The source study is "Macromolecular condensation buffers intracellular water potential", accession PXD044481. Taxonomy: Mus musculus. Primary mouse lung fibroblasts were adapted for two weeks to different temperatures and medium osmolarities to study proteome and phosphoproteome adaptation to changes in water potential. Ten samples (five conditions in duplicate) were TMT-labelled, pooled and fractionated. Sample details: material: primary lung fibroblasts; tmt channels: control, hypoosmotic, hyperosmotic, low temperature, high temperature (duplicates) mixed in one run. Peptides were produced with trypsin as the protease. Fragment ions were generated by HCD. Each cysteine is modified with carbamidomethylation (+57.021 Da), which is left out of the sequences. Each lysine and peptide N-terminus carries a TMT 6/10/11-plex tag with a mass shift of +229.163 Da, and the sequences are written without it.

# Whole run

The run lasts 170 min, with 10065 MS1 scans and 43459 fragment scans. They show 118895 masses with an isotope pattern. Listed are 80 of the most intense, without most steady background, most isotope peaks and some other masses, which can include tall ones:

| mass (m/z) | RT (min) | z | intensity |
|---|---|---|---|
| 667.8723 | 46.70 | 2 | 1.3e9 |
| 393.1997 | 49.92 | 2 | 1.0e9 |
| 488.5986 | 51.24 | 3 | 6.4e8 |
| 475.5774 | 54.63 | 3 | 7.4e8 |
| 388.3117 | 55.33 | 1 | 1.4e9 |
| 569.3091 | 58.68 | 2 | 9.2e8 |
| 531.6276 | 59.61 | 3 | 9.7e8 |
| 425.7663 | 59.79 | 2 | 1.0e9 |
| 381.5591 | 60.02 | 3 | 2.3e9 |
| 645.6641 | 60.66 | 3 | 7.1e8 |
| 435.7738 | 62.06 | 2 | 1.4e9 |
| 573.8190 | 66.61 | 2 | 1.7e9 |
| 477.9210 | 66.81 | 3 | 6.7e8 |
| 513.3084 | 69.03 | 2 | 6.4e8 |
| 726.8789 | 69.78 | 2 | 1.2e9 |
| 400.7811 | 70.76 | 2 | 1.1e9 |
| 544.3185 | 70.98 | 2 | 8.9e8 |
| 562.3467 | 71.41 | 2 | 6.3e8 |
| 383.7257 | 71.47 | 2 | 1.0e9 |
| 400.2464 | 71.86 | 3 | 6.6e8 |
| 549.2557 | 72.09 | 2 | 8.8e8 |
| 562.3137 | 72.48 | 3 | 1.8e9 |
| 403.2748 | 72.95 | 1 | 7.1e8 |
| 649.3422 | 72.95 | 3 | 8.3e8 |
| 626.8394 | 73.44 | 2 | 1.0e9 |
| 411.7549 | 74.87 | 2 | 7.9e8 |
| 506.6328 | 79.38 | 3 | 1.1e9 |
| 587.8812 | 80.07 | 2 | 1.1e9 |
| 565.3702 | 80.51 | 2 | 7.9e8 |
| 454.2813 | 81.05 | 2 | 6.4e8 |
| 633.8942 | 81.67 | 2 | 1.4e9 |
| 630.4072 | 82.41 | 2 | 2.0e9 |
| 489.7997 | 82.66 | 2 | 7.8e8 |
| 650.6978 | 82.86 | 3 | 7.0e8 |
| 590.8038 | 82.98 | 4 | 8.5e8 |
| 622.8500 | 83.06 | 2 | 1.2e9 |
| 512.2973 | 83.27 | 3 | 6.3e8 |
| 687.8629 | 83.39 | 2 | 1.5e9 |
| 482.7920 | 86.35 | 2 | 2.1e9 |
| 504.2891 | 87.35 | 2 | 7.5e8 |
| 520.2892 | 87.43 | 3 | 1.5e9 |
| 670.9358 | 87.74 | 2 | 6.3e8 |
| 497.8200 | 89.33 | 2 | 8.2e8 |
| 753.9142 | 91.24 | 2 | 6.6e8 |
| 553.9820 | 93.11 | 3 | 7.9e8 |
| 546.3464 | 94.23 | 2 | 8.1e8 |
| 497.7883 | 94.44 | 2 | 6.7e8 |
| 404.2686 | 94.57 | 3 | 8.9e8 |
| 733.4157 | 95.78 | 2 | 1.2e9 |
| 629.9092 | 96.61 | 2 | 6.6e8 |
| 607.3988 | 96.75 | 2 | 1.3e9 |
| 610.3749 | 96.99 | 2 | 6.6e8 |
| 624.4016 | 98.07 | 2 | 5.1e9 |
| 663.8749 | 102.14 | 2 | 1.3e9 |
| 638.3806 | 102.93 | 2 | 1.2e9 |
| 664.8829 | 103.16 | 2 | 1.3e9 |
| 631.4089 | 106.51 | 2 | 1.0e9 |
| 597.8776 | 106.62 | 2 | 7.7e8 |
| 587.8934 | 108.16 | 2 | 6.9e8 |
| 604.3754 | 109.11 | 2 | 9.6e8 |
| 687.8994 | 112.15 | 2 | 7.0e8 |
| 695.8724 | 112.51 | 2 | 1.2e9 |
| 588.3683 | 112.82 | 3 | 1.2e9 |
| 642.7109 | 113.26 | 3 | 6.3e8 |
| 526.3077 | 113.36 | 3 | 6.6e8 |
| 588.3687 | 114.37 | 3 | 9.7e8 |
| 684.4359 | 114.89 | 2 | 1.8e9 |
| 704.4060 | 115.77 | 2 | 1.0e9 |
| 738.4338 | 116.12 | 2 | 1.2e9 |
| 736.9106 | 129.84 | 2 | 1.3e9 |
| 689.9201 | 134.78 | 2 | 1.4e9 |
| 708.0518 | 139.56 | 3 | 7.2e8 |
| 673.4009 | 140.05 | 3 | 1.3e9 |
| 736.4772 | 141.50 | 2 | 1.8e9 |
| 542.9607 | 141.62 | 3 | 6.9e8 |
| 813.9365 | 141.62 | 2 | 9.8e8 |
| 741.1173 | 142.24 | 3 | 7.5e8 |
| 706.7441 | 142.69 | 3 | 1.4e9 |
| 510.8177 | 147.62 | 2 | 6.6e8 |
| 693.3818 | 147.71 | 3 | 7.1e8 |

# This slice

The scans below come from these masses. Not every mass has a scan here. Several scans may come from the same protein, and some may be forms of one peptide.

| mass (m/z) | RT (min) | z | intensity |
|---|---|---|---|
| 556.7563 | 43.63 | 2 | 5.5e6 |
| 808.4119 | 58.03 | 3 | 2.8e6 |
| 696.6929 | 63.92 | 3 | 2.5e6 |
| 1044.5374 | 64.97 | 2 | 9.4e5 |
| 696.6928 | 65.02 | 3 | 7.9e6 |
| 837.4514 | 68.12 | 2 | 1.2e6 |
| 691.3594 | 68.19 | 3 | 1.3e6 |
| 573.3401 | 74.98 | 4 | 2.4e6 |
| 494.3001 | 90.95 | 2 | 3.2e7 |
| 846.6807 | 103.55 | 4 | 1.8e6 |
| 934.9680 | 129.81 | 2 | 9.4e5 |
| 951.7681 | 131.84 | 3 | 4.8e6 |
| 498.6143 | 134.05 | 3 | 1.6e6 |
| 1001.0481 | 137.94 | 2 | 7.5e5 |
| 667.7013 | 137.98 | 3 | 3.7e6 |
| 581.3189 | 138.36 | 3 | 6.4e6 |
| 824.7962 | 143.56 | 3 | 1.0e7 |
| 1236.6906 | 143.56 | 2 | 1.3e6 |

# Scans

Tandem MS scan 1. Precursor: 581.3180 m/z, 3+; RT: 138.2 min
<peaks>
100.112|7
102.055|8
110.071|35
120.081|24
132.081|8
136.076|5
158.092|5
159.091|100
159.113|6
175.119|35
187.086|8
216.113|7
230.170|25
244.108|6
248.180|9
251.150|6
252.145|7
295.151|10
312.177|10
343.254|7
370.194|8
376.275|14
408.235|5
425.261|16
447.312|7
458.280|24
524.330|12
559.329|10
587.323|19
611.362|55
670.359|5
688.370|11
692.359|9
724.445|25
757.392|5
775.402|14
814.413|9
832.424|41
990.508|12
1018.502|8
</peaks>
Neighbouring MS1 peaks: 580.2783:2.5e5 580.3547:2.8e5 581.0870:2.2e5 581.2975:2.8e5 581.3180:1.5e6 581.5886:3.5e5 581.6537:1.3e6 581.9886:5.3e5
Annotated peaks: 175.119 (y1 +R), 312.177 (y2 +H), 425.261 (y3 +L), 524.330 (y4 +V), 611.362 (y5 +S), 724.445 (y6 +L), 343.254 (b1 +L), 458.280 (b2 +D), 587.323 (b3 +E), 688.370 (b4 +T), 775.402 (b5 +S), 832.424 (b6 +G), 1018.502 (b7 +W), 158.092 (y1-NH3), 295.151 (y2-NH3), 408.235 (y3-NH3), 670.359 (b4-H2O), 757.392 (b5-H2O), 814.413 (b6-H2O), 559.329 (a3), 990.508 (a7), 216.113 (int(GW-CO)), 244.108 (int(GW)), 251.150 (int(LH)), 102.055 (imm. E), 110.071 (imm. H), 159.091 (imm. W), 230.170 (whole tag)
Sequence: LDETSGWLSVLHR
Confidence in the match: almost certain, 99%
Alternatives: none
From: Protocadherin 7 (Pcdh7, A0A0A6YY83)

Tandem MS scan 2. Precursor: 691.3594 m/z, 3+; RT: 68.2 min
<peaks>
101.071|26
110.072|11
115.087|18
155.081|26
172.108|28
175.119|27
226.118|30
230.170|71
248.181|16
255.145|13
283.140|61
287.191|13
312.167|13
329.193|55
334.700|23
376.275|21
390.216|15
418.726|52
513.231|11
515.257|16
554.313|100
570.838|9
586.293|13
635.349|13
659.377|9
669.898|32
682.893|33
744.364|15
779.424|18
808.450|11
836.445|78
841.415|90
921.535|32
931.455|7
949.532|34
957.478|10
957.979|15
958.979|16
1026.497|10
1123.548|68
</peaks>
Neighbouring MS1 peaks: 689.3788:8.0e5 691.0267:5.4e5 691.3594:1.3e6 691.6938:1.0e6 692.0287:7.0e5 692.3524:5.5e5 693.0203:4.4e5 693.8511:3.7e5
Annotated peaks: 175.119 (y1 +R), 329.193 (y3 +PG), 515.257 (y5 +GE), 586.293 (y6 +A), 744.364 (y8 +GT), 841.415 (y9 +P), 1026.497 (y11 +GQ), 1123.548 (y12 +P), 287.191 (b1 +G), 554.313 (b4 +PP[+15.9949]G), 779.424 (b6 +PQ), 836.445 (b7 +G), 949.532 (b8 +L), 312.167 (y3-NH3), 808.450 (a7), 921.535 (a8), 155.081 (int(GP)), 226.118 (int(PQ)), 283.140 (int(GPQ)), 513.231 (int(PGTAGE)), 101.071 (imm. Q), 230.170 (whole tag)
Sequence: GPP[+15.9949]GPQGLPGQPGTAGEPGR
Confidence in the match: more likely than not, 70%
Alternatives: none
From: Collagen alpha-1(III) chain (Col3a1, P08121), if the peptide is right

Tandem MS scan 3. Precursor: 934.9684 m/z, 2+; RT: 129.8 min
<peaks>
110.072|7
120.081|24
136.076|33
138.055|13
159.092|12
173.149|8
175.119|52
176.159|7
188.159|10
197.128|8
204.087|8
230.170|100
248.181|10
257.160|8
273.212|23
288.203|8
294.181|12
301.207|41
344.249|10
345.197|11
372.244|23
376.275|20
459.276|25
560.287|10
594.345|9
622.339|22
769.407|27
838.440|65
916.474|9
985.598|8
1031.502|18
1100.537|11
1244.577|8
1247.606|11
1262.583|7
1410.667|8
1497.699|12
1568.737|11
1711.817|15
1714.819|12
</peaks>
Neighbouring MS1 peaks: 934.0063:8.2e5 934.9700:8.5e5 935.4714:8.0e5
Annotated peaks: 175.119 (y1 +R), 838.440 (y8), 1100.537 (y10 +FD), 1247.606 (y11 +F), 1410.667 (y12 +Y), 1497.699 (y13 +S), 1568.737 (y14 +A), 301.207 (b1 +A), 372.244 (b2 +A), 459.276 (b3 +S), 622.339 (b4 +Y), 769.407 (b5 +F), 916.474 (b6 +F), 1031.502 (b7 +D), 1262.583 (b10 +GSS), 257.160 (y2-NH3), 1244.577 (b10-H2O), 273.212 (a1), 344.249 (a2), 594.345 (a4), 120.081 (imm. F), 136.076 (imm. Y), 230.170 (whole tag)
Sequence: AASYFFDGSSYAVVR
Confidence in the match: almost certain, 99%
Alternatives: none
From: Laminin subunit alpha-4 (Lama4, P97927)

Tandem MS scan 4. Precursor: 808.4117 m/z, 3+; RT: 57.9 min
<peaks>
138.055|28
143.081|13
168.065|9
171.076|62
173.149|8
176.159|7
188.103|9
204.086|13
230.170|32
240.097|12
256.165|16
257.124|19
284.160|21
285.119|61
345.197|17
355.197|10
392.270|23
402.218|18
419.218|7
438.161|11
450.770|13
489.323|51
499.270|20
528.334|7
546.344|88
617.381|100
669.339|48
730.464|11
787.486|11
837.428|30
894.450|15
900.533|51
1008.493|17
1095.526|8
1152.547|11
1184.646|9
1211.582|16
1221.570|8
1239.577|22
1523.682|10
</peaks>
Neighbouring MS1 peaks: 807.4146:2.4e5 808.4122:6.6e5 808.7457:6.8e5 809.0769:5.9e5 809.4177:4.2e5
Annotated peaks: 489.323 (y2 +P[+15.9949]K), 546.344 (y3 +G), 617.381 (y4 +A), 730.464 (y5 +I), 787.486 (y6 +G), 900.533 (y7 +P[+15.9949]), 450.770 (y7^2+), 1184.646 (y10 +P[+15.9949]GN), 345.197 (b1 +D), 402.218 (b2 +G), 499.270 (b3 +P), 669.339 (b5 +P[+15.9949]G), 837.428 (b7 +PA), 894.450 (b8 +G), 1008.493 (b9 +N), 1095.526 (b10 +S), 1152.547 (b11 +G), 1239.577 (b12 +S), 1523.682 (b15 +P[+15.9949]GN), 528.334 (y3-H2O), 1221.570 (b12-H2O), 1211.582 (a12), 143.081 (int(P[+15.9949]G-CO)), 171.076 (int(P[+15.9949]G)), 284.160 (int(P[+15.9949]GI)), 285.119 (int(P[+15.9949]GN)), 355.197 (int(P[+15.9949]GIA)), 230.170 (whole tag)
Sequence: DGPP[+15.9949]GPAGNSGSP[+15.9949]GNP[+15.9949]GIAGP[+15.9949]K
Confidence in the match: more likely than not, 75%
Alternatives: none
From: Collagen alpha-1(III) chain (Col3a1, P08121), if the peptide is right

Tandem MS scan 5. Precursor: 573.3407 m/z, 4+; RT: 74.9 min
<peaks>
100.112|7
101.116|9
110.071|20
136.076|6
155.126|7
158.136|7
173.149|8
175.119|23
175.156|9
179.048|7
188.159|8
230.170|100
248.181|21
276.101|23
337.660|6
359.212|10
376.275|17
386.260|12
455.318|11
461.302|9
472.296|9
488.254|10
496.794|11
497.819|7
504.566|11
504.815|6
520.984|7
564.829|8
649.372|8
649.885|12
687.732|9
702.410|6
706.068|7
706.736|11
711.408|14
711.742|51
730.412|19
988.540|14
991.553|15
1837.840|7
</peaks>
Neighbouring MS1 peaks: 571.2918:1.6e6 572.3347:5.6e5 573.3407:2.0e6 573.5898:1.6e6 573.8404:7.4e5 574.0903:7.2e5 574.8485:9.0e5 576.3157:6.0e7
Annotated peaks: 179.048 (y1 +C), 276.101 (y2 +P), 730.412 (y4 +PK), 649.885 (y7^2+ +PNK), 359.212 (b1 +E), 488.254 (b2 +E), 496.794 (b4^2+ +FK), 520.984 (b7^3+ +PNK), 230.170 (whole tag)
Sequence: EEFKPNKPKPC
Confidence in the match: almost certain, 99%
Alternatives: none
From: 5'-3' exoribonuclease 2 (Xrn2, Q9DBR1)

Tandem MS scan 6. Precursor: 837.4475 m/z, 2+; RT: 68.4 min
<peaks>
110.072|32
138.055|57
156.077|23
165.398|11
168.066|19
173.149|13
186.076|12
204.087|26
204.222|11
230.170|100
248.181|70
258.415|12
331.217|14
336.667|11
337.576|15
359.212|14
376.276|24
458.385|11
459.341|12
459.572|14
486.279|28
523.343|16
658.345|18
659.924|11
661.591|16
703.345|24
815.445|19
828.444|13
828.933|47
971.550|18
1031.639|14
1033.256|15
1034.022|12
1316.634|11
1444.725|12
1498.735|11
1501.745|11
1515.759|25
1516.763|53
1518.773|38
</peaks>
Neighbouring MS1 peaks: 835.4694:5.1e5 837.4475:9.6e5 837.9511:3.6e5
Annotated peaks: 376.276 (y1 +K), 523.343 (y2 +F), 815.445 (y4 +YE), 971.550 (y5 +R), 486.279 (y5^2+), 658.345 (y8^2+ +QTD), 359.212 (b1 +E), 703.345 (b4 +QTD), 331.217 (a1), 828.444 (precursor-H2O^2+), 828.933 (precursor-NH3^2+), 230.170 (whole tag)
Sequence: EQTDRYEFK
Confidence in the match: almost certain, 98%
Alternatives: none
From: Protocadherin 7 (Pcdh7, A0A0A6YY83)

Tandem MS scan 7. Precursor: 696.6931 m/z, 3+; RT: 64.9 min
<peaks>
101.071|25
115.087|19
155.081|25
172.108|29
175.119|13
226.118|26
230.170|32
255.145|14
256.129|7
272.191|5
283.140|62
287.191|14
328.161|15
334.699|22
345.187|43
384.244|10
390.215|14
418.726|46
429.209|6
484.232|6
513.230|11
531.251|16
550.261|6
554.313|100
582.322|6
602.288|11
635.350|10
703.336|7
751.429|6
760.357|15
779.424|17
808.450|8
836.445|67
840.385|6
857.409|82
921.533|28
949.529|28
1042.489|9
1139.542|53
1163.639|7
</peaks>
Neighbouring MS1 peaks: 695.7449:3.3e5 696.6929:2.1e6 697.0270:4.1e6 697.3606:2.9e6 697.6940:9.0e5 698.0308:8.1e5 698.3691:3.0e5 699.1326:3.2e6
Annotated peaks: 175.119 (y1 +R), 345.187 (y3 +P[+15.9949]G), 531.251 (y5 +GE), 602.288 (y6 +A), 703.336 (y7 +T), 760.357 (y8 +G), 857.409 (y9 +P), 429.209 (y9^2+), 1042.489 (y11 +GQ), 1139.542 (y12 +P), 287.191 (b1 +G), 384.244 (b2 +P), 554.313 (b4 +P[+15.9949]G), 779.424 (b6 +PQ), 836.445 (b7 +G), 949.529 (b8 +L), 328.161 (y3-NH3), 840.385 (y9-NH3), 484.232 (y10-H2O^2+), 513.230 (y11-NH3^2+), 751.429 (a6), 808.450 (a7), 921.533 (a8), 155.081 (int(GP)), 226.118 (int(PQ)), 256.129 (int(PGT)), 283.140 (int(GPQ)), 550.261 (int(PP[+15.9949]GPQG)), 101.071 (imm. Q), 230.170 (whole tag)
Sequence: GPP[+15.9949]GPQGLPGQPGTAGEP[+15.9949]GR
Confidence in the match: more likely than not, 75%
Alternatives: none
From: Collagen alpha-1(III) chain (Col3a1, P08121), if the peptide is right

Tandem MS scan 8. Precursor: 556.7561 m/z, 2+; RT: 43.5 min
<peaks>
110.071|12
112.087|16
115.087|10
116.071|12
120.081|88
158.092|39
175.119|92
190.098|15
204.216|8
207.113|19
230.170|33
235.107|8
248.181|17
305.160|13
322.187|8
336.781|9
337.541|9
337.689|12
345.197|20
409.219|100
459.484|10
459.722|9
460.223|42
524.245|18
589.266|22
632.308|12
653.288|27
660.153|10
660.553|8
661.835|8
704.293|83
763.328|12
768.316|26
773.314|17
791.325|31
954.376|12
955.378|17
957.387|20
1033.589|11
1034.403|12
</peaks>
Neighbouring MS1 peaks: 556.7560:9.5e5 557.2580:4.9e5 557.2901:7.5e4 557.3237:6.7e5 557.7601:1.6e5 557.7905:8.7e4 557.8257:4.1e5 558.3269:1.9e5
Annotated peaks: 175.119 (y1 +R), 322.187 (y2 +F), 409.219 (y3 +S), 524.245 (y4 +D), 653.288 (y5 +E), 768.316 (y6 +D), 345.197 (b1 +D), 460.223 (b2 +D), 589.266 (b3 +E), 704.293 (b4 +D), 791.325 (b5 +S), 158.092 (y1-NH3), 305.160 (y2-NH3), 773.314 (b5-H2O), 763.328 (a5), 207.113 (int(SF-CO)), 235.107 (int(SF)), 112.087 (imm. R-NH3), 120.081 (imm. F), 230.170 (whole tag)
Sequence: DDEDSFR
Confidence in the match: almost certain, 99%
Alternatives: none
From: 5'-3' exoribonuclease 2 (Xrn2, Q9DBR1)

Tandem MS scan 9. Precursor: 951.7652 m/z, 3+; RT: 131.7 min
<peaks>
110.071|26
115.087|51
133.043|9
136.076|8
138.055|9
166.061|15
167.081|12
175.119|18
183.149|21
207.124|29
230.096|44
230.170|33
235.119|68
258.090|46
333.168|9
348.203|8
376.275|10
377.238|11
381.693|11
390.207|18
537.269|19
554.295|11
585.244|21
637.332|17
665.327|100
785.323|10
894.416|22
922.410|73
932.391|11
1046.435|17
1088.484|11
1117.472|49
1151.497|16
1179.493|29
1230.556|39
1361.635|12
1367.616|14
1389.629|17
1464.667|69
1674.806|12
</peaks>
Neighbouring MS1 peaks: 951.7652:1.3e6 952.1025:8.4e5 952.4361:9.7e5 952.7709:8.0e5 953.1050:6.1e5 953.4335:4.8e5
Annotated peaks: 175.119 (y1 +R), 585.244 (y4 +SCY), 785.323 (y6 +AE), 932.391 (y7 +F), 1046.435 (y8 +N), 1117.472 (y9 +A), 1230.556 (y10 +L), 1367.616 (y11 +H), 1464.667 (y12 +P), 1674.806 (y14 +PL), 377.238 (b1 +F), 537.269 (b2 +C), 665.327 (b3 +Q), 922.410 (b5 +PC), 1179.493 (b7 +PC), 1389.629 (b9 +PL), 637.332 (a3), 894.416 (a5), 1151.497 (a7), 1361.635 (a9), 207.124 (int(PH-CO)), 230.096 (int(PC-CO)), 235.119 (int(PH)), 258.090 (int(PC)), 348.203 (int(LPH)), 110.071 (imm. H), 133.043 (imm. C(cam)), 136.076 (imm. Y), 230.170 (whole tag)
Sequence: FCQPCPCPLPHLANFAESCYR
Confidence in the match: almost certain, 99%
Alternatives: none
From: Laminin subunit alpha-4 (Lama4, P97927)

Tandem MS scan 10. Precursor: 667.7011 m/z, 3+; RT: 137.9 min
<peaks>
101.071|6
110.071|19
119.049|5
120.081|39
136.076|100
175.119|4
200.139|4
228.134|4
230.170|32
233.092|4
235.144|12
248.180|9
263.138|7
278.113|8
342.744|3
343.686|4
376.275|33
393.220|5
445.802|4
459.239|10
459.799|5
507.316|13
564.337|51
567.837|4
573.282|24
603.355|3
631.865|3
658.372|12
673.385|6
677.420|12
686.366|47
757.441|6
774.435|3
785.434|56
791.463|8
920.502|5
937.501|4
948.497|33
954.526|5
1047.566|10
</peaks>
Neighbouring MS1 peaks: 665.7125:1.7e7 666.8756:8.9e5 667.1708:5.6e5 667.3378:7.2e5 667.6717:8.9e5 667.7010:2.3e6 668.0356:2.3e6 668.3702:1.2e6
Annotated peaks: 376.275 (y1 +K), 507.316 (y2 +M), 564.337 (y3 +G), 677.420 (y4 +L), 791.463 (y5 +N), 954.526 (y6 +Y), 658.372 (y9^2+ +VYV), 459.239 (b2 +ND), 573.282 (b3 +N), 686.366 (b4 +L), 785.434 (b5 +V), 948.497 (b6 +Y), 1047.566 (b7 +V), 774.435 (y5-NH3), 937.501 (y6-NH3), 757.441 (a5), 920.502 (a6), 200.139 (int(NL-CO)), 228.134 (int(NL)), 235.144 (int(VY-CO)), 263.138 (int(VY)), 278.113 (int(YN)), 136.076 (imm. Y), 230.170 (whole tag)
Sequence: NDNLVYVYNLGMK
Confidence in the match: almost certain, 99%
Alternatives: none
From: Laminin subunit alpha-4 (Lama4, P97927)

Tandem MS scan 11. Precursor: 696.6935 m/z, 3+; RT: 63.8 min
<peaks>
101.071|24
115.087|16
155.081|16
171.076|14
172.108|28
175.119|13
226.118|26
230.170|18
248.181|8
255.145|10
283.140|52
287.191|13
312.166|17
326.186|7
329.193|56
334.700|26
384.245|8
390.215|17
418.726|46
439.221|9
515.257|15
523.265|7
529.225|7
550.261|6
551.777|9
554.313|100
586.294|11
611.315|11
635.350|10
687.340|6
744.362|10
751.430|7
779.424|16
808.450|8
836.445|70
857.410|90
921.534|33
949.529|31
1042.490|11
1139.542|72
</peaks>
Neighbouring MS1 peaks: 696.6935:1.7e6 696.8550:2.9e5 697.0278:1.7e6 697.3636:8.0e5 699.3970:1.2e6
Annotated peaks: 175.119 (y1 +R), 329.193 (y3 +PG), 515.257 (y5 +GE), 586.294 (y6 +A), 687.340 (y7 +T), 744.362 (y8 +G), 857.410 (y9 +P[+15.9949]), 1042.490 (y11 +GQ), 1139.542 (y12 +P), 287.191 (b1 +G), 384.245 (b2 +P), 554.313 (b4 +P[+15.9949]G), 779.424 (b6 +PQ), 836.445 (b7 +G), 949.529 (b8 +L), 312.166 (y3-NH3), 751.430 (a6), 808.450 (a7), 921.534 (a8), 155.081 (int(GP)), 171.076 (int(P[+15.9949]G)), 226.118 (int(PQ)), 283.140 (int(GPQ)), 529.225 (int(P[+15.9949]GTAGE)), 550.261 (int(PP[+15.9949]GPQG)), 101.071 (imm. Q), 230.170 (whole tag)
Sequence: GPP[+15.9949]GPQGLPGQP[+15.9949]GTAGEPGR
Confidence in the match: more likely than not, 70%
Alternatives: none
From: Collagen alpha-1(III) chain (Col3a1, P08121), if the peptide is right

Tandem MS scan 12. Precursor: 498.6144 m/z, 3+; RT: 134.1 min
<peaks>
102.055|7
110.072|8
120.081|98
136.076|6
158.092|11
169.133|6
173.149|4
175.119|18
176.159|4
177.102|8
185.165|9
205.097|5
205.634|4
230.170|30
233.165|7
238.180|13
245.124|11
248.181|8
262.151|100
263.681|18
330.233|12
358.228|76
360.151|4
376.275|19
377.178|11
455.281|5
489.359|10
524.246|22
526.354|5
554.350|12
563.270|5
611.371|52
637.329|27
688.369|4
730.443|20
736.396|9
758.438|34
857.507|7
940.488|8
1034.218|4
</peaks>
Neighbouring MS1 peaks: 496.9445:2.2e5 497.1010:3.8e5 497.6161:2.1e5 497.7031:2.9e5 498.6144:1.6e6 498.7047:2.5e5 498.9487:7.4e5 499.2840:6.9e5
Annotated peaks: 175.119 (y1 +R), 262.151 (y2 +S), 377.178 (y3 +D), 524.246 (y4 +F), 637.329 (y5 +I), 736.396 (y6 +V), 940.488 (y8 +GF), 358.228 (b1 +Q), 455.281 (b2 +P), 554.350 (b3 +V), 611.371 (b4 +G), 758.438 (b5 +F), 857.507 (b6 +V), 158.092 (y1-NH3), 245.124 (y2-NH3), 360.151 (y3-NH3), 330.233 (a1), 526.354 (a3), 730.443 (a5), 177.102 (int(GF-CO)), 205.097 (int(GF)), 120.081 (imm. F), 230.170 (whole tag)
Sequence: QPVGFVIFDSR
Confidence in the match: almost certain, 99%
Alternatives: none
From: RNA-binding protein with multiple splicing 2 (Rbpms2, Q8VC52)

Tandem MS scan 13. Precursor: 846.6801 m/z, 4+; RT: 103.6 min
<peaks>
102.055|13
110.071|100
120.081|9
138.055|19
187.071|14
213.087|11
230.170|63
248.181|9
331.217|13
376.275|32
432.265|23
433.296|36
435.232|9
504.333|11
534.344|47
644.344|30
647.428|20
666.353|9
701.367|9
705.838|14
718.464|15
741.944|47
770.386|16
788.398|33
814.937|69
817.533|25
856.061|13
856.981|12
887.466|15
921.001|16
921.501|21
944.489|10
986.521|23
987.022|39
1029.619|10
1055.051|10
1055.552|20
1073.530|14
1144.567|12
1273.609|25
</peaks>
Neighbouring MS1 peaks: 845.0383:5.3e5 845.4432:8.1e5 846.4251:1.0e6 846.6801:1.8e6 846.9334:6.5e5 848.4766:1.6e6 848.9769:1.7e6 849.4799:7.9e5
Annotated peaks: 376.275 (y1 +K), 433.296 (y2 +G), 534.344 (y3 +T), 647.428 (y4 +L), 718.464 (y5 +A), 817.533 (y6 +V), 1029.619 (y8 +PD), 741.944 (y12^2+), 921.001 (y15^2+ +END), 986.521 (y16^2+ +M), 1055.051 (y17^2+ +H), 331.217 (b1 +T), 432.265 (b2 +T), 644.344 (b4 +PD), 701.367 (b5 +G), 788.398 (b6 +S), 887.466 (b7 +V), 944.489 (b8 +G), 1073.530 (b9 +E), 1144.567 (b10 +A), 1273.609 (b11 +E), 705.838 (b12^2+ +H), 187.071 (int(GE)), 213.087 (int(PD)), 102.055 (imm. E), 110.071 (imm. H), 230.170 (whole tag), 921.501 (y15^2+ 13C), 987.022 (y16^2+ 13C), 1055.552 (y17^2+ 13C)
Sequence: TTPDGSVGEAEHMENDSRPLPDVALTGK at M+2
Confidence in the match: almost certain, 98%
Alternatives: none
From: Protocadherin 7 (Pcdh7, A0A0A6YY83)

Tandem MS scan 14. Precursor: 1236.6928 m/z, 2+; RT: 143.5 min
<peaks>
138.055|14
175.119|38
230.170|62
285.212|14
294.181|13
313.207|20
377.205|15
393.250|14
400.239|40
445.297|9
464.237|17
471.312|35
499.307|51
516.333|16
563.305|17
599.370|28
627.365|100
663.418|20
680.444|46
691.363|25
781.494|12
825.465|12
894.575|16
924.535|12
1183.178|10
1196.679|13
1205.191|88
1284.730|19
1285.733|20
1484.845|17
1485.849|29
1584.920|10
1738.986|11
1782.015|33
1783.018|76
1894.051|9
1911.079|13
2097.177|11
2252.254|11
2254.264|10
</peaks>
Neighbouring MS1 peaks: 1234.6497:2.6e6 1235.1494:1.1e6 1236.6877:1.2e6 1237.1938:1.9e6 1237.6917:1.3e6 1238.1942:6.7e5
Annotated peaks: 175.119 (y1 +R), 680.444 (y6), 781.494 (y7 +T), 894.575 (y8 +I), 1284.730 (y12), 1484.845 (y14 +SL), 1782.015 (y17 +PTV), 377.205 (b1 +M[+15.9949]), 464.237 (b2 +S), 563.305 (b3 +V), 691.363 (b4 +Q), 663.418 (y6-NH3), 400.239 (b2-CH4SO), 499.307 (b3-CH4SO), 627.365 (b4-CH4SO), 825.465 (b6-CH4SO), 924.535 (b7-CH4SO), 294.181 (int(PPV)), 393.250 (int(PPVV)), 230.170 (whole tag), 1285.733 (y12 13C), 1485.849 (y14 13C)
Sequence: M[+15.9949]SVQPTVSLGGFEITPPVVLR
Confidence in the match: almost certain, 99%
Alternatives: none
From: Nucleophosmin (Npm1, Q61937)

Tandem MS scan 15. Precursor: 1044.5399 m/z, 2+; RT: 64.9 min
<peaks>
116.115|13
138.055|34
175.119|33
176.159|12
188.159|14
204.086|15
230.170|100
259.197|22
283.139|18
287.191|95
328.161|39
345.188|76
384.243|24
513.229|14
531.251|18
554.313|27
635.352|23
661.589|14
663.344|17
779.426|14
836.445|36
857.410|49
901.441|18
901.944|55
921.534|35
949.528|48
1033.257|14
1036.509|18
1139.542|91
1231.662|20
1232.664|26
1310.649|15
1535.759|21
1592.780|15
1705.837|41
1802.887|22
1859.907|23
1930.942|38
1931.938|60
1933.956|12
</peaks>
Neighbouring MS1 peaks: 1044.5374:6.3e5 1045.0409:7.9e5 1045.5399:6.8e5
Annotated peaks: 175.119 (y1 +R), 345.188 (y3 +P[+15.9949]G), 531.251 (y5 +GE), 857.410 (y9), 1139.542 (y12 +PGQ), 901.441 (y19^2+), 287.191 (b1 +G), 384.243 (b2 +P), 554.313 (b4 +P[+15.9949]G), 779.426 (b6 +PQ), 836.445 (b7 +G), 949.528 (b8 +L), 1231.662 (b11 +PGQ), 328.161 (y3-NH3), 259.197 (a1), 921.534 (a8), 283.139 (int(GPQ)), 513.229 (int(PGTAGE)), 230.170 (whole tag), 1232.664 (b11 13C)
Sequence: GPP[+15.9949]GPQGLPGQPGTAGEP[+15.9949]GR
Confidence in the match: more likely than not, 75%
Alternatives: none
From: Collagen alpha-1(III) chain (Col3a1, P08121), if the peptide is right

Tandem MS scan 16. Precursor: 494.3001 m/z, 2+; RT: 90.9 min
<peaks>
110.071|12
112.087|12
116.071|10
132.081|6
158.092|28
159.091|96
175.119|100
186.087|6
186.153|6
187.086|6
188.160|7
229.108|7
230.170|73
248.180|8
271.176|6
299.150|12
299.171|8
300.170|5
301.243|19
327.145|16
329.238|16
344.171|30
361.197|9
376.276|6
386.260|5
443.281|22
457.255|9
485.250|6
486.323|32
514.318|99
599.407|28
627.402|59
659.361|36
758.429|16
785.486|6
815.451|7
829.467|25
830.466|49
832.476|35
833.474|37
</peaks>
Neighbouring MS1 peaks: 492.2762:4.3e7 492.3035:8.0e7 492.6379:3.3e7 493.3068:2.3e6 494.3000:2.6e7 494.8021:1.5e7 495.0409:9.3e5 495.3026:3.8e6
Annotated peaks: 175.119 (y1 +R), 361.197 (y2 +W), 659.361 (y6), 329.238 (b1 +V), 386.260 (b2 +G), 443.281 (b3 +G), 514.318 (b4 +A), 627.402 (b5 +L), 158.092 (y1-NH3), 344.171 (y2-NH3), 457.255 (y3-NH3), 301.243 (a1), 486.323 (a4), 599.407 (a5), 186.087 (int(GGA)), 299.171 (int(GGAL)), 300.170 (int(LW)), 112.087 (imm. R-NH3), 159.091 (imm. W), 230.170 (whole tag)
Sequence: VGGALWR
Confidence in the match: almost certain, 99%
Alternatives: none
From: Laminin subunit alpha-4 (Lama4, P97927)

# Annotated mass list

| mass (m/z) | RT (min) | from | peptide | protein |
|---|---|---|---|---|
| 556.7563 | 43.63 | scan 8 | DDEDSFR | Xrn2 |
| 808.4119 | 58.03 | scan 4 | DGPP[+15.9949]GPAGNSGSP[+15.9949]GNP[+15.9949]GIAGP[+15.9949]K (uncertain) | Col3a1, if the peptide is right |
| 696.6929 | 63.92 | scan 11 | GPP[+15.9949]GPQGLPGQP[+15.9949]GTAGEPGR (uncertain) | Col3a1, if the peptide is right |
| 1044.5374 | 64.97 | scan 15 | GPP[+15.9949]GPQGLPGQPGTAGEP[+15.9949]GR (uncertain) | Col3a1, if the peptide is right |
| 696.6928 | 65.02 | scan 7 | GPP[+15.9949]GPQGLPGQPGTAGEP[+15.9949]GR (uncertain) | Col3a1, if the peptide is right |
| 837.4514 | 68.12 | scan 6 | EQTDRYEFK | Pcdh7 |
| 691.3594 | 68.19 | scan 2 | GPP[+15.9949]GPQGLPGQPGTAGEPGR (uncertain) | Col3a1, if the peptide is right |
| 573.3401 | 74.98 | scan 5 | EEFKPNKPKPC | Xrn2 |
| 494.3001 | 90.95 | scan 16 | VGGALWR | Lama4 |
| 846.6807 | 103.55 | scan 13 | TTPDGSVGEAEHMENDSRPLPDVALTGK at M+2 | Pcdh7 |
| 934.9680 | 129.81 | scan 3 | AASYFFDGSSYAVVR | Lama4 |
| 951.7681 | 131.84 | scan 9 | FCQPCPCPLPHLANFAESCYR | Lama4 |
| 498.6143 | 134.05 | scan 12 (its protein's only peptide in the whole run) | QPVGFVIFDSR | Rbpms2 (rests on one peptide) |
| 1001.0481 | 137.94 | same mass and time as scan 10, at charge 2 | NDNLVYVYNLGMK | Lama4 |
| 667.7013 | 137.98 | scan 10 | NDNLVYVYNLGMK | Lama4 |
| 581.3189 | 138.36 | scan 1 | LDETSGWLSVLHR | Pcdh7 |
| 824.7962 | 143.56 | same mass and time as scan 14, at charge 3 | M[+15.9949]SVQPTVSLGGFEITPPVVLR | Npm1 |
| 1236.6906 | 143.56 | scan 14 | M[+15.9949]SVQPTVSLGGFEITPPVVLR | Npm1 |

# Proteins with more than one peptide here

- Scans 1, 6 and 13: 3 peptides of Protocadherin 7 (Pcdh7, A0A0A6YY83). These scans cover residues 360-372, 600-608 and 1116-1143 of its 1255 residues.
- Scans 3, 9, 10 and 16: 4 peptides of Laminin subunit alpha-4 (Lama4, P97927). These scans cover residues 128-148, 691-697, 896-908 and 1042-1056 of its 1816 residues.
- Scans 5 and 8: 2 peptides of 5'-3' exoribonuclease 2 (Xrn2, Q9DBR1). These scans cover residues 253-263 and 409-415 of its 951 residues.